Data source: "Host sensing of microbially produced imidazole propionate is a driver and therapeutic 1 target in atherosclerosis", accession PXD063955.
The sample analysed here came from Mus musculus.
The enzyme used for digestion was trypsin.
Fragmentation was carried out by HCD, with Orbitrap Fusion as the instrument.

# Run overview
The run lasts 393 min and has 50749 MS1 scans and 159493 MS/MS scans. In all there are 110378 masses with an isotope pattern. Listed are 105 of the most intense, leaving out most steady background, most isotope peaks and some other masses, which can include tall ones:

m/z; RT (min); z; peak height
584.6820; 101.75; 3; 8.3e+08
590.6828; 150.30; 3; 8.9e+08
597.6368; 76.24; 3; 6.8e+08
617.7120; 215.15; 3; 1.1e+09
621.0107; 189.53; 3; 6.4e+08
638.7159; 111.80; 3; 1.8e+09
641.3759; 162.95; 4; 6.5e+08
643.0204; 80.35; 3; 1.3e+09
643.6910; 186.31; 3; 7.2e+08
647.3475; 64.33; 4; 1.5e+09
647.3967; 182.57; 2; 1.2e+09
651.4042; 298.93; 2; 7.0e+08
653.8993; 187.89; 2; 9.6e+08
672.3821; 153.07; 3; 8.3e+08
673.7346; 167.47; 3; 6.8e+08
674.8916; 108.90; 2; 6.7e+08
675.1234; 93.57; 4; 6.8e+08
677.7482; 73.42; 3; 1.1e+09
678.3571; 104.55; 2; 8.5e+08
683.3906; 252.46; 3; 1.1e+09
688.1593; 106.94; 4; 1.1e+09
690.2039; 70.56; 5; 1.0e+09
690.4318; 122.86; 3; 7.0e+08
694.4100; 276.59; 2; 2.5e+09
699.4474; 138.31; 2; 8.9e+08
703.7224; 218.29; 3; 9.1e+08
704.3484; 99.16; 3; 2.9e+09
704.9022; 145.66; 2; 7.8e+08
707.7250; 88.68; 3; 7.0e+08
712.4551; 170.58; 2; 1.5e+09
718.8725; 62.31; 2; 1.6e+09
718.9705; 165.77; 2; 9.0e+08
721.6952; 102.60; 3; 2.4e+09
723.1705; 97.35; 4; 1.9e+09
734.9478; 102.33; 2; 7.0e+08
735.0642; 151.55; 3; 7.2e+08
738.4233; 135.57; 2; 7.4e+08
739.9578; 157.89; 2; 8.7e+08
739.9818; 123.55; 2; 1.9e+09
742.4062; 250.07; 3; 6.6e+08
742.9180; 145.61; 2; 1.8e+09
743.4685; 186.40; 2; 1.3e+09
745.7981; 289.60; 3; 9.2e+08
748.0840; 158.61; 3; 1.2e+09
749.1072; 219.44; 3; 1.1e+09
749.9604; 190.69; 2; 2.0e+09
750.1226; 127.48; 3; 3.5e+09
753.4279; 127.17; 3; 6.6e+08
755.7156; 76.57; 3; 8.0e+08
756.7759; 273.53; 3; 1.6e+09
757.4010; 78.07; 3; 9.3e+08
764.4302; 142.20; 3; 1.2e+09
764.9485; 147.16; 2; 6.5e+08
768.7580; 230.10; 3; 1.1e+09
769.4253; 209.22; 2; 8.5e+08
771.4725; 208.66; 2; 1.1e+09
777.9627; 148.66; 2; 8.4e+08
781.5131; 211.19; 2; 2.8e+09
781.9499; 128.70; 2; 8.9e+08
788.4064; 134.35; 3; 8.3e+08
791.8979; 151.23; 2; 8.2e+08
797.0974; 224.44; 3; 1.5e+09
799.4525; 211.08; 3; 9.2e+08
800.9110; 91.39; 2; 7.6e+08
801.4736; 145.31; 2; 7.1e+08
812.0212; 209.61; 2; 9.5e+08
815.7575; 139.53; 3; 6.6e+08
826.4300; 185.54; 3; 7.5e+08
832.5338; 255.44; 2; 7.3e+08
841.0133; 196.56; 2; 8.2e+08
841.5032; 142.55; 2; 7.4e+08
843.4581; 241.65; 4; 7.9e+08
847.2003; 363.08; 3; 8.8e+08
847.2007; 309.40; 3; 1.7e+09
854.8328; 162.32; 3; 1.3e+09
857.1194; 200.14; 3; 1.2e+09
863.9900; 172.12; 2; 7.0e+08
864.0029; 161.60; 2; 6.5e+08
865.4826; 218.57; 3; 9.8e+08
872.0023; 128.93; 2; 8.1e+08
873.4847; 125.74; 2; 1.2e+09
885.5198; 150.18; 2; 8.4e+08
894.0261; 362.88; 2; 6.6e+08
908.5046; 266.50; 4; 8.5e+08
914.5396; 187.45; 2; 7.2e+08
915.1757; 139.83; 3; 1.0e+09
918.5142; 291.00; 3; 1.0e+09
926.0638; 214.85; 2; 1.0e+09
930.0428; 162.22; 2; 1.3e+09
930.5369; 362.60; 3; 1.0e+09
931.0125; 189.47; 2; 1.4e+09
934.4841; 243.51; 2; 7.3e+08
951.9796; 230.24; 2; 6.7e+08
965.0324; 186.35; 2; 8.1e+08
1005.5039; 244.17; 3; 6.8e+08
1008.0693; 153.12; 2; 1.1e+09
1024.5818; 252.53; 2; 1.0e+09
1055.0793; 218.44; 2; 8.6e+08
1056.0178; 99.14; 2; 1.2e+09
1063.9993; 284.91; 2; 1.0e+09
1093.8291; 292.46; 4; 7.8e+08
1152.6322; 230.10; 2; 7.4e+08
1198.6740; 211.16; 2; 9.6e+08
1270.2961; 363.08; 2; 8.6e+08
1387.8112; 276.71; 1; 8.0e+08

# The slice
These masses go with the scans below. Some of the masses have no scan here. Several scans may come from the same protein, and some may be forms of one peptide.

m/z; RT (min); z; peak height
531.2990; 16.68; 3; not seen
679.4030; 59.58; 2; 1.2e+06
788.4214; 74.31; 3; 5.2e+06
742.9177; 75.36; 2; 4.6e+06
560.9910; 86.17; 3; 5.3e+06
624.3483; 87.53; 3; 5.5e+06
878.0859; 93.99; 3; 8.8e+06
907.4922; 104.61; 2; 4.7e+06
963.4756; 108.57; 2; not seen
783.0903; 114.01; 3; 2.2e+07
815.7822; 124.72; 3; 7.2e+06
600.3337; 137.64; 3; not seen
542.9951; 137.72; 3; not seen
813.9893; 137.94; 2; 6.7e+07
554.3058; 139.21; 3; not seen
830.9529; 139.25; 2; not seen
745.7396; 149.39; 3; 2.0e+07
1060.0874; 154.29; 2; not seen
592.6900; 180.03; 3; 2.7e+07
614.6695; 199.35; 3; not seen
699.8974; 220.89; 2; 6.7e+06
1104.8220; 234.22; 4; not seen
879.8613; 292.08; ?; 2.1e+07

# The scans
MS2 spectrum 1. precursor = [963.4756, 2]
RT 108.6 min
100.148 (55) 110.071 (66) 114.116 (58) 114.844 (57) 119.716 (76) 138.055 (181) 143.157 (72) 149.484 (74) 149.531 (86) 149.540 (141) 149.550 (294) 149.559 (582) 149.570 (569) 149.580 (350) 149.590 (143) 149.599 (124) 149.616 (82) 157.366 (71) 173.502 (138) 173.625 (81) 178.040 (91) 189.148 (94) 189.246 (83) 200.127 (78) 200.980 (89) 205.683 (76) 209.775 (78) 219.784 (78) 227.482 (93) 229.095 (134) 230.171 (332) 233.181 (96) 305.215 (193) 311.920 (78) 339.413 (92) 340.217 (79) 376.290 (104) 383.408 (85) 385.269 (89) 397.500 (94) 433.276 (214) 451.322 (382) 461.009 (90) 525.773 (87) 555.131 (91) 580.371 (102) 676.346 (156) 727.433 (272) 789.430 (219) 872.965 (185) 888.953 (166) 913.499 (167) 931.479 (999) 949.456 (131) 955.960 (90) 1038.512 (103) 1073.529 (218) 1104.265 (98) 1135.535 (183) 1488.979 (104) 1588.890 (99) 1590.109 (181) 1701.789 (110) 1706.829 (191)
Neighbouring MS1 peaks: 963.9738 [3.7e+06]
ID: [TMTpro]-QM[Oxidation]C[Carbamidomethyl]IC[Carbamidomethyl]ADFEK[TMTpro]
How sure: fairly high, 90%
Source protein: Aspartate--tRNA ligase, cytoplasmic (Dars1, Q922B2)
Labelled peaks:
m/z 305.22: whole tag
m/z 433.28: b1
m/z 451.32: y1
m/z 676.35: b3-CH4SO
m/z 727.43: y3
m/z 789.43: b4-CH4SO
m/z 913.50: y5
m/z 931.48: p-CH4SO²⁺
m/z 949.46: b5-CH4SO
m/z 1073.53: y6

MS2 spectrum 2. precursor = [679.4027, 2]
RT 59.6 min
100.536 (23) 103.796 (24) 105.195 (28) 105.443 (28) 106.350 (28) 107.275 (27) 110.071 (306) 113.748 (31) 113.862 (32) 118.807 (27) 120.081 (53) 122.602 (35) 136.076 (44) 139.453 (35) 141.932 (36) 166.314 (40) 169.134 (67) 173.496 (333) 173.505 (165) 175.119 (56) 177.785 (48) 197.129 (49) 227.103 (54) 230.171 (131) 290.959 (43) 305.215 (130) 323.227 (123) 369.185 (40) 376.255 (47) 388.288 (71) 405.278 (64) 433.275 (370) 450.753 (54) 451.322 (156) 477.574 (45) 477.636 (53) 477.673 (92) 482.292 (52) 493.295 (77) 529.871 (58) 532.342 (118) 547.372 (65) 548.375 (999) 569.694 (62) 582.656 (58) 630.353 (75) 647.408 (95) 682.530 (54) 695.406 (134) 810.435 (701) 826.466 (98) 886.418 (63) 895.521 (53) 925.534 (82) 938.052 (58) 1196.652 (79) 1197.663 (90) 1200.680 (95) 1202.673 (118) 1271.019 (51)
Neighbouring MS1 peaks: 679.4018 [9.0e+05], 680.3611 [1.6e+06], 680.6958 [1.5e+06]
ID: [TMTpro]-AGVYDPK[TMTpro]
How sure: low, 50%
Labelled peaks:
m/z 136.08: imm(Y)
m/z 305.22: whole tag
m/z 376.26: b1
m/z 405.28: a2
m/z 433.28: b2
m/z 451.32: y1
m/z 532.34: b3
m/z 548.38: y2
m/z 695.41: b4
m/z 810.44: b5
m/z 826.47: y4
m/z 925.53: y5

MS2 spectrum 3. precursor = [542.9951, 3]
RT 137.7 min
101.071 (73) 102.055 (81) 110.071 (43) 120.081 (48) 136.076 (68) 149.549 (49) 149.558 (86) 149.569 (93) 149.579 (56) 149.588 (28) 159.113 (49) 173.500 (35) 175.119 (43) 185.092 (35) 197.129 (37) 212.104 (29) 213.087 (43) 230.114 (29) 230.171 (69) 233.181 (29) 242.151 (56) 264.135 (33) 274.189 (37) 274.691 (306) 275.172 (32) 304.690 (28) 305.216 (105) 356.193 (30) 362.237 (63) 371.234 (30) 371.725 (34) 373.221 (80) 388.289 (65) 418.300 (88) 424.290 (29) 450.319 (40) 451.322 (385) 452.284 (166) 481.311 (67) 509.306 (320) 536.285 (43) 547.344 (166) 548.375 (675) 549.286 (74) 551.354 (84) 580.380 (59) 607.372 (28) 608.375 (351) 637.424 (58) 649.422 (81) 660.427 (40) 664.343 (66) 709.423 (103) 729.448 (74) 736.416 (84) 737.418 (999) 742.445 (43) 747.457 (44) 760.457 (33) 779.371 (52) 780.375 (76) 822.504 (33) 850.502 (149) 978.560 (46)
ID: [TMTpro]-GFVEIQTPK[TMTpro]
How sure: high, 99%
Source protein: Aspartate--tRNA ligase, cytoplasmic (Dars1, Q922B2)
Labelled peaks:
m/z 101.07: imm(Q)
m/z 102.06: imm(E)
m/z 120.08: imm(F)
m/z 212.10: int. QT-H2O
m/z 230.11: int. QT
m/z 242.15: int. IQ
m/z 274.69: y2²⁺
m/z 305.22: whole tag
m/z 362.24: b1
m/z 451.32: y1
m/z 481.31: a2
m/z 509.31: b2
m/z 548.38: y2
m/z 580.38: a3
m/z 608.38: b3
m/z 649.42: y3
m/z 709.42: a4
m/z 737.42: b4
m/z 760.46: y4-NH3
m/z 822.50: a5
m/z 850.50: b5
m/z 978.56: b6

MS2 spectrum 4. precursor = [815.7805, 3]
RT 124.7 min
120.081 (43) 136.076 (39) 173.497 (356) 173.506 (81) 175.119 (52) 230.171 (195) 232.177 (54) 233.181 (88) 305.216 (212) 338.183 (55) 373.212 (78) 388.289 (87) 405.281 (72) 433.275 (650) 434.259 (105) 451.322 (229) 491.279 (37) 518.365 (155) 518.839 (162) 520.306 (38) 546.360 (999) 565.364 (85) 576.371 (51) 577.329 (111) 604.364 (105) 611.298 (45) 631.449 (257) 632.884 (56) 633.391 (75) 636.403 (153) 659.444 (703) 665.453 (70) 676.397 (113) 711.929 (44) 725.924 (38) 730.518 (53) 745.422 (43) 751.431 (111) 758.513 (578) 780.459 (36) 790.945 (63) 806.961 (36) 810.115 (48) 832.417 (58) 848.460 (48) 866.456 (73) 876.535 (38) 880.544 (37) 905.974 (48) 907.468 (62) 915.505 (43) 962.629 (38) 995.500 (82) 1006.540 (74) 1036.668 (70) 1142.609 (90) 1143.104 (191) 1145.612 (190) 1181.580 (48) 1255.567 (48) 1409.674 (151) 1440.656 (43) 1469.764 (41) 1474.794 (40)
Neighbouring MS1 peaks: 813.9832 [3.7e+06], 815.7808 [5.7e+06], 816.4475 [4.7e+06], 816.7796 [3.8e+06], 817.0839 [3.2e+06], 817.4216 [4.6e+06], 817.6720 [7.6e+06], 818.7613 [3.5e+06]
ID: [TMTpro]-EGIK[TMTpro]PMWEDDANK[TMTpro]
How sure: high, 99%
Source protein: Eukaryotic translation initiation factor 4E type 2 (Eif4e2, Q8BMB3)
Labelled peaks:
m/z 305.22: whole tag
m/z 434.26: b1
m/z 451.32: y1
m/z 491.28: b2
m/z 518.84: b4²⁺
m/z 565.36: y2
m/z 576.37: a3
m/z 604.36: b3
m/z 632.88: b6²⁺
m/z 633.39: b6²⁺+i
m/z 636.40: y3
m/z 725.92: b7²⁺
m/z 751.43: y4
m/z 810.12: p-NH3³⁺
m/z 866.46: y5
m/z 995.50: y6
m/z 1006.54: y12²⁺
m/z 1036.67: b4
m/z 1181.58: y7
m/z 1409.67: y9

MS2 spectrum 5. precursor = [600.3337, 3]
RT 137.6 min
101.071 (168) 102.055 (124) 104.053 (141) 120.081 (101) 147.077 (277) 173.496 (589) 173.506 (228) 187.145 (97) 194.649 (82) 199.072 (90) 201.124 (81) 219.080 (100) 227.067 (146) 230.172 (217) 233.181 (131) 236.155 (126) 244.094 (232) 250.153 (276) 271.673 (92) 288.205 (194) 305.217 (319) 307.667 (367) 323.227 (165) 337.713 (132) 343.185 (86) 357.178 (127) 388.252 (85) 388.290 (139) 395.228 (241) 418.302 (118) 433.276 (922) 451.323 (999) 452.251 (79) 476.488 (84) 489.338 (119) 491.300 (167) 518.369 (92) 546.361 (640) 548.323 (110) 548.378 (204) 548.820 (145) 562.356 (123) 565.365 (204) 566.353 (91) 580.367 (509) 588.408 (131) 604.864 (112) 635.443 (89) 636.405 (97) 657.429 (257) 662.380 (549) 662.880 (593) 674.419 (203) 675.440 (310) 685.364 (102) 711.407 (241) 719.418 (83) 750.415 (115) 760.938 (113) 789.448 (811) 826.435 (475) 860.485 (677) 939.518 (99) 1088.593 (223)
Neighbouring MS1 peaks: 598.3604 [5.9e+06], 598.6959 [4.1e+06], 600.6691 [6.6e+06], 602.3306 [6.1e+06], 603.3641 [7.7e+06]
ID: [TMTpro]-QIQDAIDMEK[TMTpro]
How sure: high, 99%
Source protein: ATP synthase peripheral stalk subunit b, mitochondrial (Atp5pb, Q9CQQ7)
Labelled peaks:
m/z 101.07: imm(Q)
m/z 102.06: imm(E)
m/z 104.05: imm(M)
m/z 244.09: int. QD
m/z 305.22: whole tag
m/z 357.18: int. IQD
m/z 433.28: b1
m/z 451.32: y1
m/z 518.37: a2
m/z 546.36: b2
m/z 562.36: y2-H2O
m/z 580.37: y2
m/z 674.42: b3
m/z 711.41: y3
m/z 789.45: b4
m/z 826.44: y4
m/z 860.49: b5
m/z 939.52: y5
m/z 1088.59: b7

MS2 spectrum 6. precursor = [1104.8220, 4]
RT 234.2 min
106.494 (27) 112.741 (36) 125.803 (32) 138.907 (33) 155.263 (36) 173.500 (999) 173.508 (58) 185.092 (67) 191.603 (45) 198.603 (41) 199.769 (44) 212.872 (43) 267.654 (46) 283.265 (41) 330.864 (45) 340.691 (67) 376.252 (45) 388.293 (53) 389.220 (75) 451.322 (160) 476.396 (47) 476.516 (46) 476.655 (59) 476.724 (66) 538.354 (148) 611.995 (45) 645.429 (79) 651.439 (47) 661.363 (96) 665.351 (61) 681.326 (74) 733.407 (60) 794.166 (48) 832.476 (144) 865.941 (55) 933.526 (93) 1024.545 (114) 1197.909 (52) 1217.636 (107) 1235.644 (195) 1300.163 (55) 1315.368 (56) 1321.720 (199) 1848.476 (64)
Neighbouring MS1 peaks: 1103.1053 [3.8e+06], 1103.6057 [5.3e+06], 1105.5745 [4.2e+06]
ID: [TMTpro]-ALDEVTSSQPPPPPPPPPPTQEAQETTPSLDEELSK[TMTpro] via the M+1 peak
How sure: fairly high, 85%
Source protein: Drebrin (Dbn1, Q9QXS6)
Labelled peaks:
m/z 376.25: b1
m/z 389.22: int. PPPP
m/z 451.32: y1
m/z 538.35: y2
m/z 651.44: y3
m/z 661.36: y9²⁺
m/z 733.41: b4
m/z 832.48: b5
m/z 933.53: b6
m/z 1024.55: y6
m/z 1217.64: b9-H2O
m/z 1235.64: b9
m/z 1321.72: y9

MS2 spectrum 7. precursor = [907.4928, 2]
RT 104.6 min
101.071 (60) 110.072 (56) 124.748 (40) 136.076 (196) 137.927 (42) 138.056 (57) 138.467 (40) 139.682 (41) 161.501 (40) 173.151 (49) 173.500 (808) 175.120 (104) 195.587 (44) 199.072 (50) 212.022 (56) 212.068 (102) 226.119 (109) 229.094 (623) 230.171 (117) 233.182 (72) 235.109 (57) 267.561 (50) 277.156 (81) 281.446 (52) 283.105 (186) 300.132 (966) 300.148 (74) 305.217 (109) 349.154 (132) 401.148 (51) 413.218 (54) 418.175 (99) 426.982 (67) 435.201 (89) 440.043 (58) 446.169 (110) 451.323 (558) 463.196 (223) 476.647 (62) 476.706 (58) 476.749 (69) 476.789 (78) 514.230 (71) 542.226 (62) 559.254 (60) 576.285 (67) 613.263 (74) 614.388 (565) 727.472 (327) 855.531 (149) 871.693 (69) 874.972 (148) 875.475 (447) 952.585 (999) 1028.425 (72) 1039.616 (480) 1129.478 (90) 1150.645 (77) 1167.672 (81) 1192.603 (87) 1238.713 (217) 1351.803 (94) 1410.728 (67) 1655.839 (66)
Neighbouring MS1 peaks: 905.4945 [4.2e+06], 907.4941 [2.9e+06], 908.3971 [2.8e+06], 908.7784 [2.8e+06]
ID: NNAYLAQSPQLYK[TMTpro]
How sure: high, 99%
Source protein: Aspartate--tRNA ligase, cytoplasmic (Dars1, Q922B2)
Labelled peaks:
m/z 101.07: imm(Q)
m/z 136.08: imm(Y)
m/z 212.07: b2-NH3
m/z 226.12: int. PQ
m/z 229.09: b2
m/z 235.11: int. AY
m/z 277.16: int. YL
m/z 283.11: b3-NH3
m/z 300.13: b3
m/z 305.22: whole tag
m/z 349.15: int. NAY
m/z 435.20: a4
m/z 446.17: b4-NH3
m/z 451.32: y1
m/z 463.20: b4
m/z 559.25: b5-NH3
m/z 576.29: b5
m/z 614.39: y2
m/z 727.47: y3
m/z 855.53: y4
m/z 952.59: y5
m/z 1039.62: y6
m/z 1150.65: y7-NH3
m/z 1167.67: y7
m/z 1238.71: y8
m/z 1351.80: y9

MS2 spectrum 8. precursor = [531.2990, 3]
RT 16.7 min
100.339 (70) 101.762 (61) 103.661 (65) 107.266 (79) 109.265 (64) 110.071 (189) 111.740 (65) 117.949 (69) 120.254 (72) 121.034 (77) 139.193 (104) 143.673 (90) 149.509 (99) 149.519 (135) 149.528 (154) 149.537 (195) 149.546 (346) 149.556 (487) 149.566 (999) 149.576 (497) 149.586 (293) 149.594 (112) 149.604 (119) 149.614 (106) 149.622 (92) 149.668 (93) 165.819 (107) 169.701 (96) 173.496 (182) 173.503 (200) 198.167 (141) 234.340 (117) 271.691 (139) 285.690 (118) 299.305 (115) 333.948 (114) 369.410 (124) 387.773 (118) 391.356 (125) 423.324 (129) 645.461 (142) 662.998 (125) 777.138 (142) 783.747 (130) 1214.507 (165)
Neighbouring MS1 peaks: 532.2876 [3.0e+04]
ID: no reliable match

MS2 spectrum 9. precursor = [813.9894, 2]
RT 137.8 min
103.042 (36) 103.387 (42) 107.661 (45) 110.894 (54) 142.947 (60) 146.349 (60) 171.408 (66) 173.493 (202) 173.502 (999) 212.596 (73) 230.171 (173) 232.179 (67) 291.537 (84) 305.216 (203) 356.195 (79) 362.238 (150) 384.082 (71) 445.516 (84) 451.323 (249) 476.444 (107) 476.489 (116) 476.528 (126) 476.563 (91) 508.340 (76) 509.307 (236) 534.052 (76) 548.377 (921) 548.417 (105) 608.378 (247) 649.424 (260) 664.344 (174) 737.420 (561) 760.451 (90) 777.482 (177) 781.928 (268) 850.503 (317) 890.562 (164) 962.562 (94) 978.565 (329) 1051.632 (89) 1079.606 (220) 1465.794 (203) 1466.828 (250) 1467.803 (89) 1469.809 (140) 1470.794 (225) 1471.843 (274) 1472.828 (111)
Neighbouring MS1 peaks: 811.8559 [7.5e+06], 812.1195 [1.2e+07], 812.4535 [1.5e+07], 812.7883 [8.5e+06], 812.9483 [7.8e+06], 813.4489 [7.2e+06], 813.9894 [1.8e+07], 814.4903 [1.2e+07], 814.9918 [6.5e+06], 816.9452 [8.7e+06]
Same neutral mass as scan 3, in a different charge state and at about the same time. The peaks in common include scan 3's b2, b3, b4, b5, b6, y1, y2 and y3.
ID: [TMTpro]-GFVEIQTPK[TMTpro]
How sure: high, 99%
Source protein: Aspartate--tRNA ligase, cytoplasmic (Dars1, Q922B2)
Labelled peaks:
m/z 305.22: whole tag
m/z 362.24: b1
m/z 451.32: y1
m/z 509.31: b2
m/z 548.38: y2
m/z 608.38: b3
m/z 649.42: y3
m/z 737.42: b4
m/z 760.45: y4-NH3
m/z 777.48: y4
m/z 850.50: b5
m/z 890.56: y5
m/z 978.57: b6
m/z 1079.61: b7

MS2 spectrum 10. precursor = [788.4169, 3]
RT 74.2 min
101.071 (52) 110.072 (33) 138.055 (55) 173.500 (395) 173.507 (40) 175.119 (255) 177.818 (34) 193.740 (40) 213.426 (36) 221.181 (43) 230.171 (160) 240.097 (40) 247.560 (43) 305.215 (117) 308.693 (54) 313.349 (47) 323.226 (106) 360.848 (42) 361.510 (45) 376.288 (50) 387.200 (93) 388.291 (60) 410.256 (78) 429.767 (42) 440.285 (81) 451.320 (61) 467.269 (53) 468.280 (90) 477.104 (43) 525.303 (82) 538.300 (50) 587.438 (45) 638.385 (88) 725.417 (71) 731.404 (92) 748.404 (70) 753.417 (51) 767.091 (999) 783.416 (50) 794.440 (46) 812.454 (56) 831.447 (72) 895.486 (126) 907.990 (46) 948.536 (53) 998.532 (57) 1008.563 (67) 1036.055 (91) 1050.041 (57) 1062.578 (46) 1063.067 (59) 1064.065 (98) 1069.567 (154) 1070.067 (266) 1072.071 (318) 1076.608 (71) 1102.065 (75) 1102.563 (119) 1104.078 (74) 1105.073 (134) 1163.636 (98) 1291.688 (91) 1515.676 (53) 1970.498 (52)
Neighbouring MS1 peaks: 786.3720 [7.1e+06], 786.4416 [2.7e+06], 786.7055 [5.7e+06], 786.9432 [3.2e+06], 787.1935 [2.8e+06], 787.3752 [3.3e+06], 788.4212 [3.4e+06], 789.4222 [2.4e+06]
ID: [TMTpro]-YGISSM[Oxidation]IQSQEK[TMTpro]PDR
How sure: fairly high, 90%
Source protein: Aspartate--tRNA ligase, cytoplasmic (Dars1, Q922B2)
Labelled peaks:
m/z 101.07: imm(Q)
m/z 175.12: y1
m/z 305.22: whole tag
m/z 387.20: y3
m/z 410.26: y4²⁺
m/z 440.29: a1
m/z 468.28: b1
m/z 525.30: b2
m/z 638.39: b3
m/z 725.42: b4
m/z 767.09: p-CH4SO³⁺
m/z 794.44: b5-H2O
m/z 812.45: b5
m/z 895.49: b6-CH4SO
m/z 948.54: y5
m/z 1076.61: y6
m/z 1163.64: y7
m/z 1291.69: y8

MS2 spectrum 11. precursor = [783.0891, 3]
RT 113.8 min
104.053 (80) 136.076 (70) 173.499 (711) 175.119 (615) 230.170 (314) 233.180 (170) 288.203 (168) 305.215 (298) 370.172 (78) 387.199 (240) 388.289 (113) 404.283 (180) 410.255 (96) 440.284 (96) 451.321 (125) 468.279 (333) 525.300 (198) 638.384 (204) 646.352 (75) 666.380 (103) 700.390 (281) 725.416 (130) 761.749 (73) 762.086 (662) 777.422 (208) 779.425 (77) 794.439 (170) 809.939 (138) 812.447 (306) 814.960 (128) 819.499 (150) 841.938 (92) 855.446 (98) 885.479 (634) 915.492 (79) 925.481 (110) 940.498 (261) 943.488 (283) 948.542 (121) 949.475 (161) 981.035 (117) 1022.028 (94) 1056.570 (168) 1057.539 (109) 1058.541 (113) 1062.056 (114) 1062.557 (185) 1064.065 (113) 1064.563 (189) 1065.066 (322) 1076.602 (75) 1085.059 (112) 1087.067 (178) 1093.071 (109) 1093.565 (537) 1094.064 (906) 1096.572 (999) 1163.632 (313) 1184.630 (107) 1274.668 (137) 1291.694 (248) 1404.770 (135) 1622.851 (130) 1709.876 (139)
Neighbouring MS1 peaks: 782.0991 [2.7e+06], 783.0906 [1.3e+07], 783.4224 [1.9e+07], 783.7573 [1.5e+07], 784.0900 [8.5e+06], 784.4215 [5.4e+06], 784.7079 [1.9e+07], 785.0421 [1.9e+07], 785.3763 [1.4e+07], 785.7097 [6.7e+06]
Relative to scan 10, this peptide measures about 15.98 Da lighter. Shared peaks include scan 10's b5, y1, y3, y4²⁺, y5, y6, y7 and y8.
ID: [TMTpro]-YGISSMIQSQEK[TMTpro]PDR
How sure: high, 99%
Source protein: Aspartate--tRNA ligase, cytoplasmic (Dars1, Q922B2)
Labelled peaks:
m/z 104.05: imm(M)
m/z 136.08: imm(Y)
m/z 175.12: y1
m/z 305.22: whole tag
m/z 370.17: y3-NH3
m/z 387.20: y3
m/z 410.26: y4²⁺
m/z 440.28: a1
m/z 468.28: b1
m/z 525.30: b2
m/z 638.38: b3
m/z 646.35: y8²⁺
m/z 725.42: b4
m/z 777.42: p-NH3³⁺
m/z 794.44: b5-H2O
m/z 812.45: b5
m/z 819.50: y4
m/z 855.45: y12²⁺
m/z 915.49: a6
m/z 925.48: b6-H2O
m/z 940.50: y14²⁺
m/z 943.49: b6
m/z 948.54: y5
m/z 981.04: b12²⁺
m/z 1056.57: b7
m/z 1076.60: y6
m/z 1087.07: b14²⁺
m/z 1163.63: y7
m/z 1184.63: b8
m/z 1274.67: y8-NH3
m/z 1291.69: y8
m/z 1404.77: y9
m/z 1622.85: y11
m/z 1709.88: y12

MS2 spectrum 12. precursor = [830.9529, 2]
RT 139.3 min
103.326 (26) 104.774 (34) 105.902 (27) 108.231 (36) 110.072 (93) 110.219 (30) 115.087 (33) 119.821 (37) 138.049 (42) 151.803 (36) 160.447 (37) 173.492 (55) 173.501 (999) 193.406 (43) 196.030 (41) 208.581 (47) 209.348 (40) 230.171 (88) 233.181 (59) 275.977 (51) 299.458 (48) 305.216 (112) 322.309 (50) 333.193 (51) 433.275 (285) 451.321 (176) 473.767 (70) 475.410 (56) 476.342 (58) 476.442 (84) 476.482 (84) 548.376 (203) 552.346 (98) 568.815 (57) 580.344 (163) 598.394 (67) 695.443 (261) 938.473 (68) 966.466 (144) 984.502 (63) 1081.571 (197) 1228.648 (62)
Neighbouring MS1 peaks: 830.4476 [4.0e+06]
ID: [TMTpro]-QFPC[Carbamidomethyl]EPFK[TMTpro]
How sure: high, 99%
Source protein: Aspartate--tRNA ligase, cytoplasmic (Dars1, Q922B2)
Labelled peaks:
m/z 305.22: whole tag
m/z 433.28: b1
m/z 451.32: y1
m/z 552.35: a2
m/z 580.34: b2
m/z 598.39: y2
m/z 695.44: y3
m/z 938.47: a5
m/z 966.47: b5
m/z 1081.57: y6
m/z 1228.65: y7

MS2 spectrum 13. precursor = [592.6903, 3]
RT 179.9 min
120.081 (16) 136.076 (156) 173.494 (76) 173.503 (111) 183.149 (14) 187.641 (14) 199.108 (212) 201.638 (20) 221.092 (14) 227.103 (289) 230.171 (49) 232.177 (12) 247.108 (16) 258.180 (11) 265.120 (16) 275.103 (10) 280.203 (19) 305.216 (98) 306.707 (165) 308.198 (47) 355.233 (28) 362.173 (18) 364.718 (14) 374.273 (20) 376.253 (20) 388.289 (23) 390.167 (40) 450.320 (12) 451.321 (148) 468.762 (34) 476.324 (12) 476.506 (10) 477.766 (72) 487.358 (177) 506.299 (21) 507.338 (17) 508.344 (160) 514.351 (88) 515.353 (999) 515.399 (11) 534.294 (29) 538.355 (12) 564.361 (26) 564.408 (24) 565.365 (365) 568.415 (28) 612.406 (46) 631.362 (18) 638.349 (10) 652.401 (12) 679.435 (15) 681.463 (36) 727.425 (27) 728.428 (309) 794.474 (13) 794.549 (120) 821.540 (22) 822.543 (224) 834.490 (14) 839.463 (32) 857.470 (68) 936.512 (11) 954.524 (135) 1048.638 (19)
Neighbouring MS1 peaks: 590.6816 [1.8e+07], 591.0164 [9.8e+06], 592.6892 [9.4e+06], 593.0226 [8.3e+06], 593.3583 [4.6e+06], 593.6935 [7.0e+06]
ID: [TMTpro]-PLPPLPEYGGK[TMTpro]
How sure: high, 99%
Source protein: ATP synthase peripheral stalk subunit b, mitochondrial (Atp5pb, Q9CQQ7)
Labelled peaks:
m/z 136.08: imm(Y)
m/z 199.11: int. PE-CO
m/z 221.09: int. YG
m/z 227.10: int. PE
m/z 305.22: whole tag
m/z 308.20: int. LPP
m/z 364.72: y4²⁺
m/z 374.27: a1
m/z 390.17: int. PEY
m/z 451.32: y1
m/z 468.76: y6-H2O²⁺
m/z 477.77: y6²⁺
m/z 487.36: a2
m/z 508.34: y2
m/z 515.35: b2
m/z 534.29: int. PPLPE
m/z 565.37: y3
m/z 612.41: b3
m/z 631.36: y9²⁺
m/z 728.43: y4
m/z 794.55: a5
m/z 822.54: b5
m/z 839.46: y5-H2O
m/z 857.47: y5
m/z 936.51: y6-H2O
m/z 954.52: y6
m/z 1048.64: b7

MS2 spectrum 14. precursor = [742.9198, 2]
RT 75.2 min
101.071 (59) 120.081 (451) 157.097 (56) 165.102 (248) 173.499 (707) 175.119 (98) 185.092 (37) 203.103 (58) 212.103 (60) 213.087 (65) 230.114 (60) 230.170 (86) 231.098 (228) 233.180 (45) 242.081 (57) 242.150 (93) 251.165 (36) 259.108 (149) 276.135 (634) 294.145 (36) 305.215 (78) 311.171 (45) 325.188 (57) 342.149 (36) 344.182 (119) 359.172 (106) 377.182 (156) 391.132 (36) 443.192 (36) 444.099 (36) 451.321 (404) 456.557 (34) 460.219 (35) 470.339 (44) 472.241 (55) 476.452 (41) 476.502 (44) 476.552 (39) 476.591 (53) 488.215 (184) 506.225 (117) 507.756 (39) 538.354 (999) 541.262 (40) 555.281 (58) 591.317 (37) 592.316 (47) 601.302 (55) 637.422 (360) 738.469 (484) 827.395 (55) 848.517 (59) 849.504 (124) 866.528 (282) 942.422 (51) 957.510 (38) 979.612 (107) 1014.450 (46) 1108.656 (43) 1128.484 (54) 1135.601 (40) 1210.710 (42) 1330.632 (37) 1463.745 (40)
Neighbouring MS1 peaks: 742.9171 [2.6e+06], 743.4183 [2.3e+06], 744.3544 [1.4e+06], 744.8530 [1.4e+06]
ID: FQTEIQTVSK[TMTpro]
How sure: high, 99%
Source protein: Aspartate--tRNA ligase, cytoplasmic (Dars1, Q922B2)
Labelled peaks:
m/z 101.07: imm(Q)
m/z 120.08: imm(F)
m/z 203.10: int. TE-CO
m/z 212.10: int. QT-H2O
m/z 213.09: int. TE-H2O
m/z 230.11: int. QT
m/z 231.10: int. TE
m/z 242.15: int. IQ
m/z 259.11: b2-NH3
m/z 276.14: b2
m/z 305.22: whole tag
m/z 344.18: int. TEI
m/z 359.17: b3-H2O
m/z 377.18: b3
m/z 451.32: y1
m/z 472.24: int. QTEI
m/z 488.22: b4-H2O
m/z 506.23: b4
m/z 538.35: y2
m/z 601.30: b5-H2O
m/z 637.42: y3
m/z 738.47: y4
m/z 848.52: y5-H2O
m/z 849.50: y5-NH3
m/z 866.53: y5
m/z 979.61: y6
m/z 1108.66: y7

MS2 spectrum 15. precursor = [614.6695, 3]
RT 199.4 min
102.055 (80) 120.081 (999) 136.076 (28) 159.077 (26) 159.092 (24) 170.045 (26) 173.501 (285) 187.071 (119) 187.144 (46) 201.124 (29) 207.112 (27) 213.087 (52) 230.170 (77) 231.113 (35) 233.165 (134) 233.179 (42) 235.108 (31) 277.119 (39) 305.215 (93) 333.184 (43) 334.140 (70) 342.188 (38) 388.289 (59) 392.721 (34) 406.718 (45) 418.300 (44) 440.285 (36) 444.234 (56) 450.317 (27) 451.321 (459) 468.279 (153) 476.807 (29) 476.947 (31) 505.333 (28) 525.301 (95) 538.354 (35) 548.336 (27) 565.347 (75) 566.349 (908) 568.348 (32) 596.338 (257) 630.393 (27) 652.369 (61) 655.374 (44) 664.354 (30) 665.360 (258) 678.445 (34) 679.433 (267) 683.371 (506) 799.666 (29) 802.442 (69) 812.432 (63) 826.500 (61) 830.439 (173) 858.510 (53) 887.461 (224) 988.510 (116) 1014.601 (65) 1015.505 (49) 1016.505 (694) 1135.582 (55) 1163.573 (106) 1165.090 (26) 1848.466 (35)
ID: [TMTpro]-YGASFGEFIDK[TMTpro]
How sure: high, 99%
Source protein: ATP synthase peripheral stalk subunit b, mitochondrial (Atp5pb, Q9CQQ7)
Labelled peaks:
m/z 102.06: imm(E)
m/z 120.08: imm(F)
m/z 136.08: imm(Y)
m/z 159.08: int. AS
m/z 187.07: int. GE
m/z 207.11: int. SF-CO
m/z 235.11: int. SF
m/z 277.12: int. EF
m/z 305.22: whole tag
m/z 334.14: int. FGE
m/z 440.29: a1
m/z 451.32: y1
m/z 468.28: b1
m/z 525.30: b2
m/z 548.34: y2-H2O
m/z 566.35: y2
m/z 568.35: a3
m/z 596.34: b3
m/z 655.37: a4
m/z 665.36: b4-H2O
m/z 679.43: y3
m/z 683.37: b4
m/z 802.44: a5
m/z 812.43: b5-H2O
m/z 826.50: y4
m/z 830.44: b5
m/z 887.46: b6
m/z 988.51: a7
m/z 1016.51: b7
m/z 1135.58: a8
m/z 1163.57: b8

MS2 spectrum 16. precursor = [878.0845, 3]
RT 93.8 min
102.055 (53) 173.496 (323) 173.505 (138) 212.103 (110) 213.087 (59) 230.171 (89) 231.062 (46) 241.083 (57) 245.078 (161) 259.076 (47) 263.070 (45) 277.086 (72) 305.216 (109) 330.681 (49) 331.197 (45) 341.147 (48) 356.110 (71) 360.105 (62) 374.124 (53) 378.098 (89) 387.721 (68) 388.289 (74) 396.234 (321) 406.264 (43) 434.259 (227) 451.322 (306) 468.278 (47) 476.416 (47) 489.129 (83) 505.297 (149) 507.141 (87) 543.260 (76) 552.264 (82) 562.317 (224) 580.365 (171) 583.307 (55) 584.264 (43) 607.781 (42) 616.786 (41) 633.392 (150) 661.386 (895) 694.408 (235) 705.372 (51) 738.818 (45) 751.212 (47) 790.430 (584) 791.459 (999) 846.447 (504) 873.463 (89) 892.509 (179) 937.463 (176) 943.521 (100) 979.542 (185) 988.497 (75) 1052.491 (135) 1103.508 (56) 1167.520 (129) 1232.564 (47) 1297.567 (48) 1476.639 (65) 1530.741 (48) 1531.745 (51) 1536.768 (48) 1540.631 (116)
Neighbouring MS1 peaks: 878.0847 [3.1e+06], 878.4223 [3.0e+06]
ID: [TMTpro]-EAGVEM[Oxidation]DDEEDLSTPNEK[TMTpro]
How sure: high, 99%
Source protein: Aspartate--tRNA ligase, cytoplasmic (Dars1, Q922B2)
Labelled peaks:
m/z 102.06: imm(E)
m/z 212.10: int. PN
m/z 231.06: int. DD
m/z 245.08: int. DE
m/z 259.08: int. EM[Oxidation]-H2O
m/z 263.07: int. M[Oxidation]D
m/z 277.09: int. EM[Oxidation]
m/z 305.22: whole tag
m/z 341.15: int. PNE
m/z 356.11: int. DEE-H2O
m/z 360.11: int. DDE
m/z 374.12: int. DEE
m/z 378.10: int. M[Oxidation]DD
m/z 387.72: y4-NH3²⁺
m/z 396.23: y4²⁺
m/z 406.26: a1
m/z 434.26: b1
m/z 451.32: y1
m/z 505.30: b2
m/z 507.14: int. EM[Oxidation]DD
m/z 562.32: b3
m/z 580.37: y2
m/z 633.39: a4
m/z 661.39: b4
m/z 694.41: y3
m/z 790.43: b5
m/z 791.46: y4
m/z 873.46: b6-CH4SO
m/z 892.51: y5
m/z 937.46: b6
m/z 979.54: y6
m/z 988.50: b7-CH4SO
m/z 1052.49: b7
m/z 1167.52: b8
m/z 1232.56: b9-CH4SO
m/z 1476.64: b11-CH4SO
m/z 1540.63: b11

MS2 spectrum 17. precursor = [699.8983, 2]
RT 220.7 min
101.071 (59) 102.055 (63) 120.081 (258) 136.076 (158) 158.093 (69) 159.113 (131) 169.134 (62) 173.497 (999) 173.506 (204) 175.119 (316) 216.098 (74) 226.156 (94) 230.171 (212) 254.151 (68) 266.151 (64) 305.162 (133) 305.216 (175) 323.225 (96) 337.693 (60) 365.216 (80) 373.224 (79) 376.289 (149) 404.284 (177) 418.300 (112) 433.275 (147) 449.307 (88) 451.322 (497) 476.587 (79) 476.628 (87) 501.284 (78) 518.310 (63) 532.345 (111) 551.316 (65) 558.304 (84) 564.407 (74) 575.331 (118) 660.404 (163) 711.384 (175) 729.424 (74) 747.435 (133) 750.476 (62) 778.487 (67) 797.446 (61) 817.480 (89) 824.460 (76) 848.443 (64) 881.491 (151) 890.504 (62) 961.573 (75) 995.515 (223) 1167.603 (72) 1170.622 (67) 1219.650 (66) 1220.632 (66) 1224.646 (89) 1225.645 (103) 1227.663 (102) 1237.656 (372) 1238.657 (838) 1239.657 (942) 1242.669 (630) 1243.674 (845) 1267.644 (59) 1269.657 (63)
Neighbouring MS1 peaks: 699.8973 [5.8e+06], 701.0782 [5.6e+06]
ID: [TMTpro]-VFC[Carbamidomethyl]IGPVFR
How sure: high, 99%
Source protein: Aspartate--tRNA ligase, cytoplasmic (Dars1, Q922B2)
Labelled peaks:
m/z 120.08: imm(F)
m/z 158.09: y1-NH3
m/z 175.12: y1
m/z 305.16: y2-NH3
m/z 305.22: whole tag
m/z 376.29: a1
m/z 404.28: b1
m/z 501.28: y4-NH3
m/z 518.31: y4
m/z 558.30: y5-NH3
m/z 575.33: y5
m/z 711.38: b3
m/z 824.46: b4
m/z 848.44: y7
m/z 881.49: b5
m/z 995.52: y8

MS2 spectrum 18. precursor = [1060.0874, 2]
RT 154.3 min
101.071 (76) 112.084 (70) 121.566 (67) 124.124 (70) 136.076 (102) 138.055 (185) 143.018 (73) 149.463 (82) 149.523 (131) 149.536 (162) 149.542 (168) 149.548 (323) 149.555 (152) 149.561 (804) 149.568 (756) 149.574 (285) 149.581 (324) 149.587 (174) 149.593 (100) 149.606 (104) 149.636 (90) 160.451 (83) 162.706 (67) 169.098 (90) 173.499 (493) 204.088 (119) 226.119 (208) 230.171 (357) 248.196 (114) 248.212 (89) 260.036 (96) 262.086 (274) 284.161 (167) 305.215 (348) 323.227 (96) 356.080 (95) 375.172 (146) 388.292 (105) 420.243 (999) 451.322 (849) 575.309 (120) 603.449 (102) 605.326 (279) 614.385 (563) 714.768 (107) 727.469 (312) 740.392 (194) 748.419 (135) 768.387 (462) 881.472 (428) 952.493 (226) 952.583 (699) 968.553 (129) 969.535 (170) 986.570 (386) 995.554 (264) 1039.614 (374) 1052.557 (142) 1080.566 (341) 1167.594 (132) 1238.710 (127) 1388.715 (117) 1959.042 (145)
Against scan 7, this peptide measures about 305.19 Da heavier. The peaks in common include that scan's y1, y2, y3, y5, y6 and y8. Shifted by that mass: that scan's b3 to 605.33, b4 to 768.39, b5 to 881.47.
ID: [TMTpro]-N[Deamidated]NAYLAQSPQLYK[TMTpro]
How sure: high, 98%
Source protein: Aspartate--tRNA ligase, cytoplasmic (Dars1, Q922B2)
Labelled peaks:
m/z 101.07: imm(Q)
m/z 136.08: imm(Y)
m/z 305.22: whole tag
m/z 420.24: b1
m/z 451.32: y1
m/z 605.33: b3
m/z 614.39: y2
m/z 727.47: y3
m/z 740.39: a4
m/z 768.39: b4
m/z 881.47: b5
m/z 952.58: y5
m/z 1039.61: y6
m/z 1080.57: b7
m/z 1167.59: b8
m/z 1238.71: y8

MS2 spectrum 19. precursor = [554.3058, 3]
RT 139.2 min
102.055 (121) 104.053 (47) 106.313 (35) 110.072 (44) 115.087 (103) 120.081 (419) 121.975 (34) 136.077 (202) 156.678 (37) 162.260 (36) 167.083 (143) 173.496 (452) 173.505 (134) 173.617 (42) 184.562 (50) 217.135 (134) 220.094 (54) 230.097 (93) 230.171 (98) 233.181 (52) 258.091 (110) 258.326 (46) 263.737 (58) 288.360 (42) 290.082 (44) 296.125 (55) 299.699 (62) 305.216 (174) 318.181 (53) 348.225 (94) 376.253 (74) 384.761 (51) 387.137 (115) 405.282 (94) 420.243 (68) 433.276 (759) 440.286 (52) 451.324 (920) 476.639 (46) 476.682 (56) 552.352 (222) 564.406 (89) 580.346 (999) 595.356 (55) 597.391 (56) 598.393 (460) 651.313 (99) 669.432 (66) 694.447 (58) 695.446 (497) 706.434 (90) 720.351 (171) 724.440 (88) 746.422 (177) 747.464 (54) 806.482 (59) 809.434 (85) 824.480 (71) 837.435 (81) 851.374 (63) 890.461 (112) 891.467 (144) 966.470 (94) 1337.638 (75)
The same neutral mass as scan 12, in a different charge state and at about the same time. The peaks in common include scan 12's b1, b2, b5, y1, y2 and y3.
ID: [TMTpro]-QFPC[Carbamidomethyl]EPFK[TMTpro]
How sure: high, 99%
Source protein: Aspartate--tRNA ligase, cytoplasmic (Dars1, Q922B2)
Labelled peaks:
m/z 102.06: imm(E)
m/z 120.08: imm(F)
m/z 230.10: int. PC[Carbamidomethyl]-CO
m/z 258.09: int. PC[Carbamidomethyl]
m/z 290.08: int. C[Carbamidomethyl]E
m/z 299.70: y2²⁺
m/z 305.22: whole tag
m/z 348.23: y3²⁺
m/z 387.14: int. PC[Carbamidomethyl]E
m/z 405.28: a1
m/z 433.28: b1
m/z 451.32: y1
m/z 552.35: a2
m/z 580.35: b2
m/z 598.39: y2
m/z 695.45: y3
m/z 806.48: y4-H2O
m/z 809.43: a4
m/z 837.44: b4
m/z 966.47: b5

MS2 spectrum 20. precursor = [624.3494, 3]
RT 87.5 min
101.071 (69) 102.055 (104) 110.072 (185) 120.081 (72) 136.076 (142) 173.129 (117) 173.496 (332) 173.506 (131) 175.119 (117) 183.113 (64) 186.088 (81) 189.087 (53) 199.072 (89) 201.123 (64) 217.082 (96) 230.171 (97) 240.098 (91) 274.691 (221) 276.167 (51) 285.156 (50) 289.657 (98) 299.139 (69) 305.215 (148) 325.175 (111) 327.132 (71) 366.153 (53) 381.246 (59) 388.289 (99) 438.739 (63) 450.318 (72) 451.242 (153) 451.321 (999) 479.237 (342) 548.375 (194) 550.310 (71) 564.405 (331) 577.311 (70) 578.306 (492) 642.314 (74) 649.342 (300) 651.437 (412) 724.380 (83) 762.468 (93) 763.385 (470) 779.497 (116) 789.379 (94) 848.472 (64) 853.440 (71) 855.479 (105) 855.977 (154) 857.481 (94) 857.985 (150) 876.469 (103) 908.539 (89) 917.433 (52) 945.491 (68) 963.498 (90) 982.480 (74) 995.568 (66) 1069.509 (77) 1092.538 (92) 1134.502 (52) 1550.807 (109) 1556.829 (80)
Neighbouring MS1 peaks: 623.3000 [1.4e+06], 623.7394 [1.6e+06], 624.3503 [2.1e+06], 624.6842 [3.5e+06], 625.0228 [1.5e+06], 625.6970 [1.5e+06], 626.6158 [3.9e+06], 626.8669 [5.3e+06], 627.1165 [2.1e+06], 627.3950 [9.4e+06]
ID: HGGGGIVANLSEQSLK[TMTpro]
How sure: high, 99%
Source protein: Protein phosphatase 1 regulatory subunit 7 (Ppp1r7, Q3UM45)
Labelled peaks:
m/z 101.07: imm(Q)
m/z 102.06: imm(E)
m/z 110.07: imm(H)
m/z 173.13: int. LS-CO
m/z 183.11: int. LS-H2O
m/z 186.09: int. AN
m/z 189.09: int. SE-CO
m/z 199.07: int. SE-H2O
m/z 201.12: int. LS
m/z 217.08: int. SE
m/z 285.16: int. VAN
m/z 289.66: b7²⁺
m/z 305.22: whole tag
m/z 325.18: b8²⁺
m/z 366.15: b5
m/z 381.25: y4-H2O²⁺
m/z 438.74: b10²⁺
m/z 451.24: a6
m/z 451.32: y1
m/z 479.24: b6
m/z 550.31: a7
m/z 564.41: y2
m/z 578.31: b7
m/z 649.34: b8
m/z 651.44: y3
m/z 762.47: y4-NH3
m/z 763.39: b9
m/z 779.50: y4
m/z 848.47: a10
m/z 876.47: b10
m/z 908.54: y5
m/z 945.49: b11-H2O
m/z 963.50: b11
m/z 995.57: y6
m/z 1092.54: b12

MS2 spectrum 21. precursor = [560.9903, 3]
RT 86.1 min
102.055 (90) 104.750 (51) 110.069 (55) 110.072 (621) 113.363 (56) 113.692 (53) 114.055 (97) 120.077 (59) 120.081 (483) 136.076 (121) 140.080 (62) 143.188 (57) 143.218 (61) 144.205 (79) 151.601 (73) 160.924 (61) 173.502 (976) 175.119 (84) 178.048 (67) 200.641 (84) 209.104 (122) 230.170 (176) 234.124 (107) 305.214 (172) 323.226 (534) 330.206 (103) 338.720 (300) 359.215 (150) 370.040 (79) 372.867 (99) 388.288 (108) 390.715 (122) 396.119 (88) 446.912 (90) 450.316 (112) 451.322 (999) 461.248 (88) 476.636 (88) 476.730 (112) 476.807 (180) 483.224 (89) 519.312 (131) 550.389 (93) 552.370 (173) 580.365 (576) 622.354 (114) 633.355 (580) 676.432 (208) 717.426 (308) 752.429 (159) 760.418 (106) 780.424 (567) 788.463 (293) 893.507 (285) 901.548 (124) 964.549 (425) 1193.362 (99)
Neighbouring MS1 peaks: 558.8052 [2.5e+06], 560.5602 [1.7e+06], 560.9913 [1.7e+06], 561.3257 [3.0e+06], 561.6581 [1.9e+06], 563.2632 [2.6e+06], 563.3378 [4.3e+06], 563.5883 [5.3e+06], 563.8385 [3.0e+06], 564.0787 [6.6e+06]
ID: none found

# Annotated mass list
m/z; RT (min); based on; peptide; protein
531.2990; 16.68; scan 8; not assigned; -
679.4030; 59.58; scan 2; [TMTpro]-AGVYDPK[TMTpro] (uncertain); -
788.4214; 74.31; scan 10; [TMTpro]-YGISSM[Oxidation]IQSQEK[TMTpro]PDR; Dars1
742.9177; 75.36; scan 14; FQTEIQTVSK[TMTpro]; Dars1
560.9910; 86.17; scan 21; not assigned; -
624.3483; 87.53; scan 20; HGGGGIVANLSEQSLK[TMTpro]; Ppp1r7
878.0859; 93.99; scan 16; [TMTpro]-EAGVEM[Oxidation]DDEEDLSTPNEK[TMTpro]; Dars1
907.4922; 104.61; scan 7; NNAYLAQSPQLYK[TMTpro]; Dars1
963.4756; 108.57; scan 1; [TMTpro]-QM[Oxidation]C[Carbamidomethyl]IC[Carbamidomethyl]ADFEK[TMTpro]; Dars1
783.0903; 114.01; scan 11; [TMTpro]-YGISSMIQSQEK[TMTpro]PDR; Dars1
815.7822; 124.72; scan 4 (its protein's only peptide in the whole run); [TMTpro]-EGIK[TMTpro]PMWEDDANK[TMTpro]; Eif4e2 (rests on one peptide)
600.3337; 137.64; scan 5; [TMTpro]-QIQDAIDMEK[TMTpro]; Atp5pb
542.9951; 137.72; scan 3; [TMTpro]-GFVEIQTPK[TMTpro]; Dars1
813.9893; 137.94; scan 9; [TMTpro]-GFVEIQTPK[TMTpro]; Dars1
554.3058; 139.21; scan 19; [TMTpro]-QFPC[Carbamidomethyl]EPFK[TMTpro]; Dars1
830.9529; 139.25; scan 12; [TMTpro]-QFPC[Carbamidomethyl]EPFK[TMTpro]; Dars1
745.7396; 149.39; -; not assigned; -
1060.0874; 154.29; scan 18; [TMTpro]-N[Deamidated]NAYLAQSPQLYK[TMTpro]; Dars1
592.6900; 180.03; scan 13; [TMTpro]-PLPPLPEYGGK[TMTpro]; Atp5pb
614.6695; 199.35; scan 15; [TMTpro]-YGASFGEFIDK[TMTpro]; Atp5pb
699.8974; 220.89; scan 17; [TMTpro]-VFC[Carbamidomethyl]IGPVFR; Dars1
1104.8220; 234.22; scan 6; [TMTpro]-ALDEVTSSQPPPPPPPPPPTQEAQETTPSLDEELSK[TMTpro] via the M+1 peak; Dbn1
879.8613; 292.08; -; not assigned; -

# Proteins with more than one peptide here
- Scans 1, 3, 7, 9, 10, 11, 12, 14, 16, 17, 18 and 19: 8 peptides of Aspartate--tRNA ligase, cytoplasmic (Dars1, Q922B2). These scans cover residues 29-43, 214-222, 242-273, 321-338 and 357-374 of its 501 residues.
- Scans 5, 13 and 15: 3 peptides of ATP synthase peripheral stalk subunit b, mitochondrial (Atp5pb, Q9CQQ7). These scans cover residues 43-53, 116-126 and 145-154 of its 256 residues.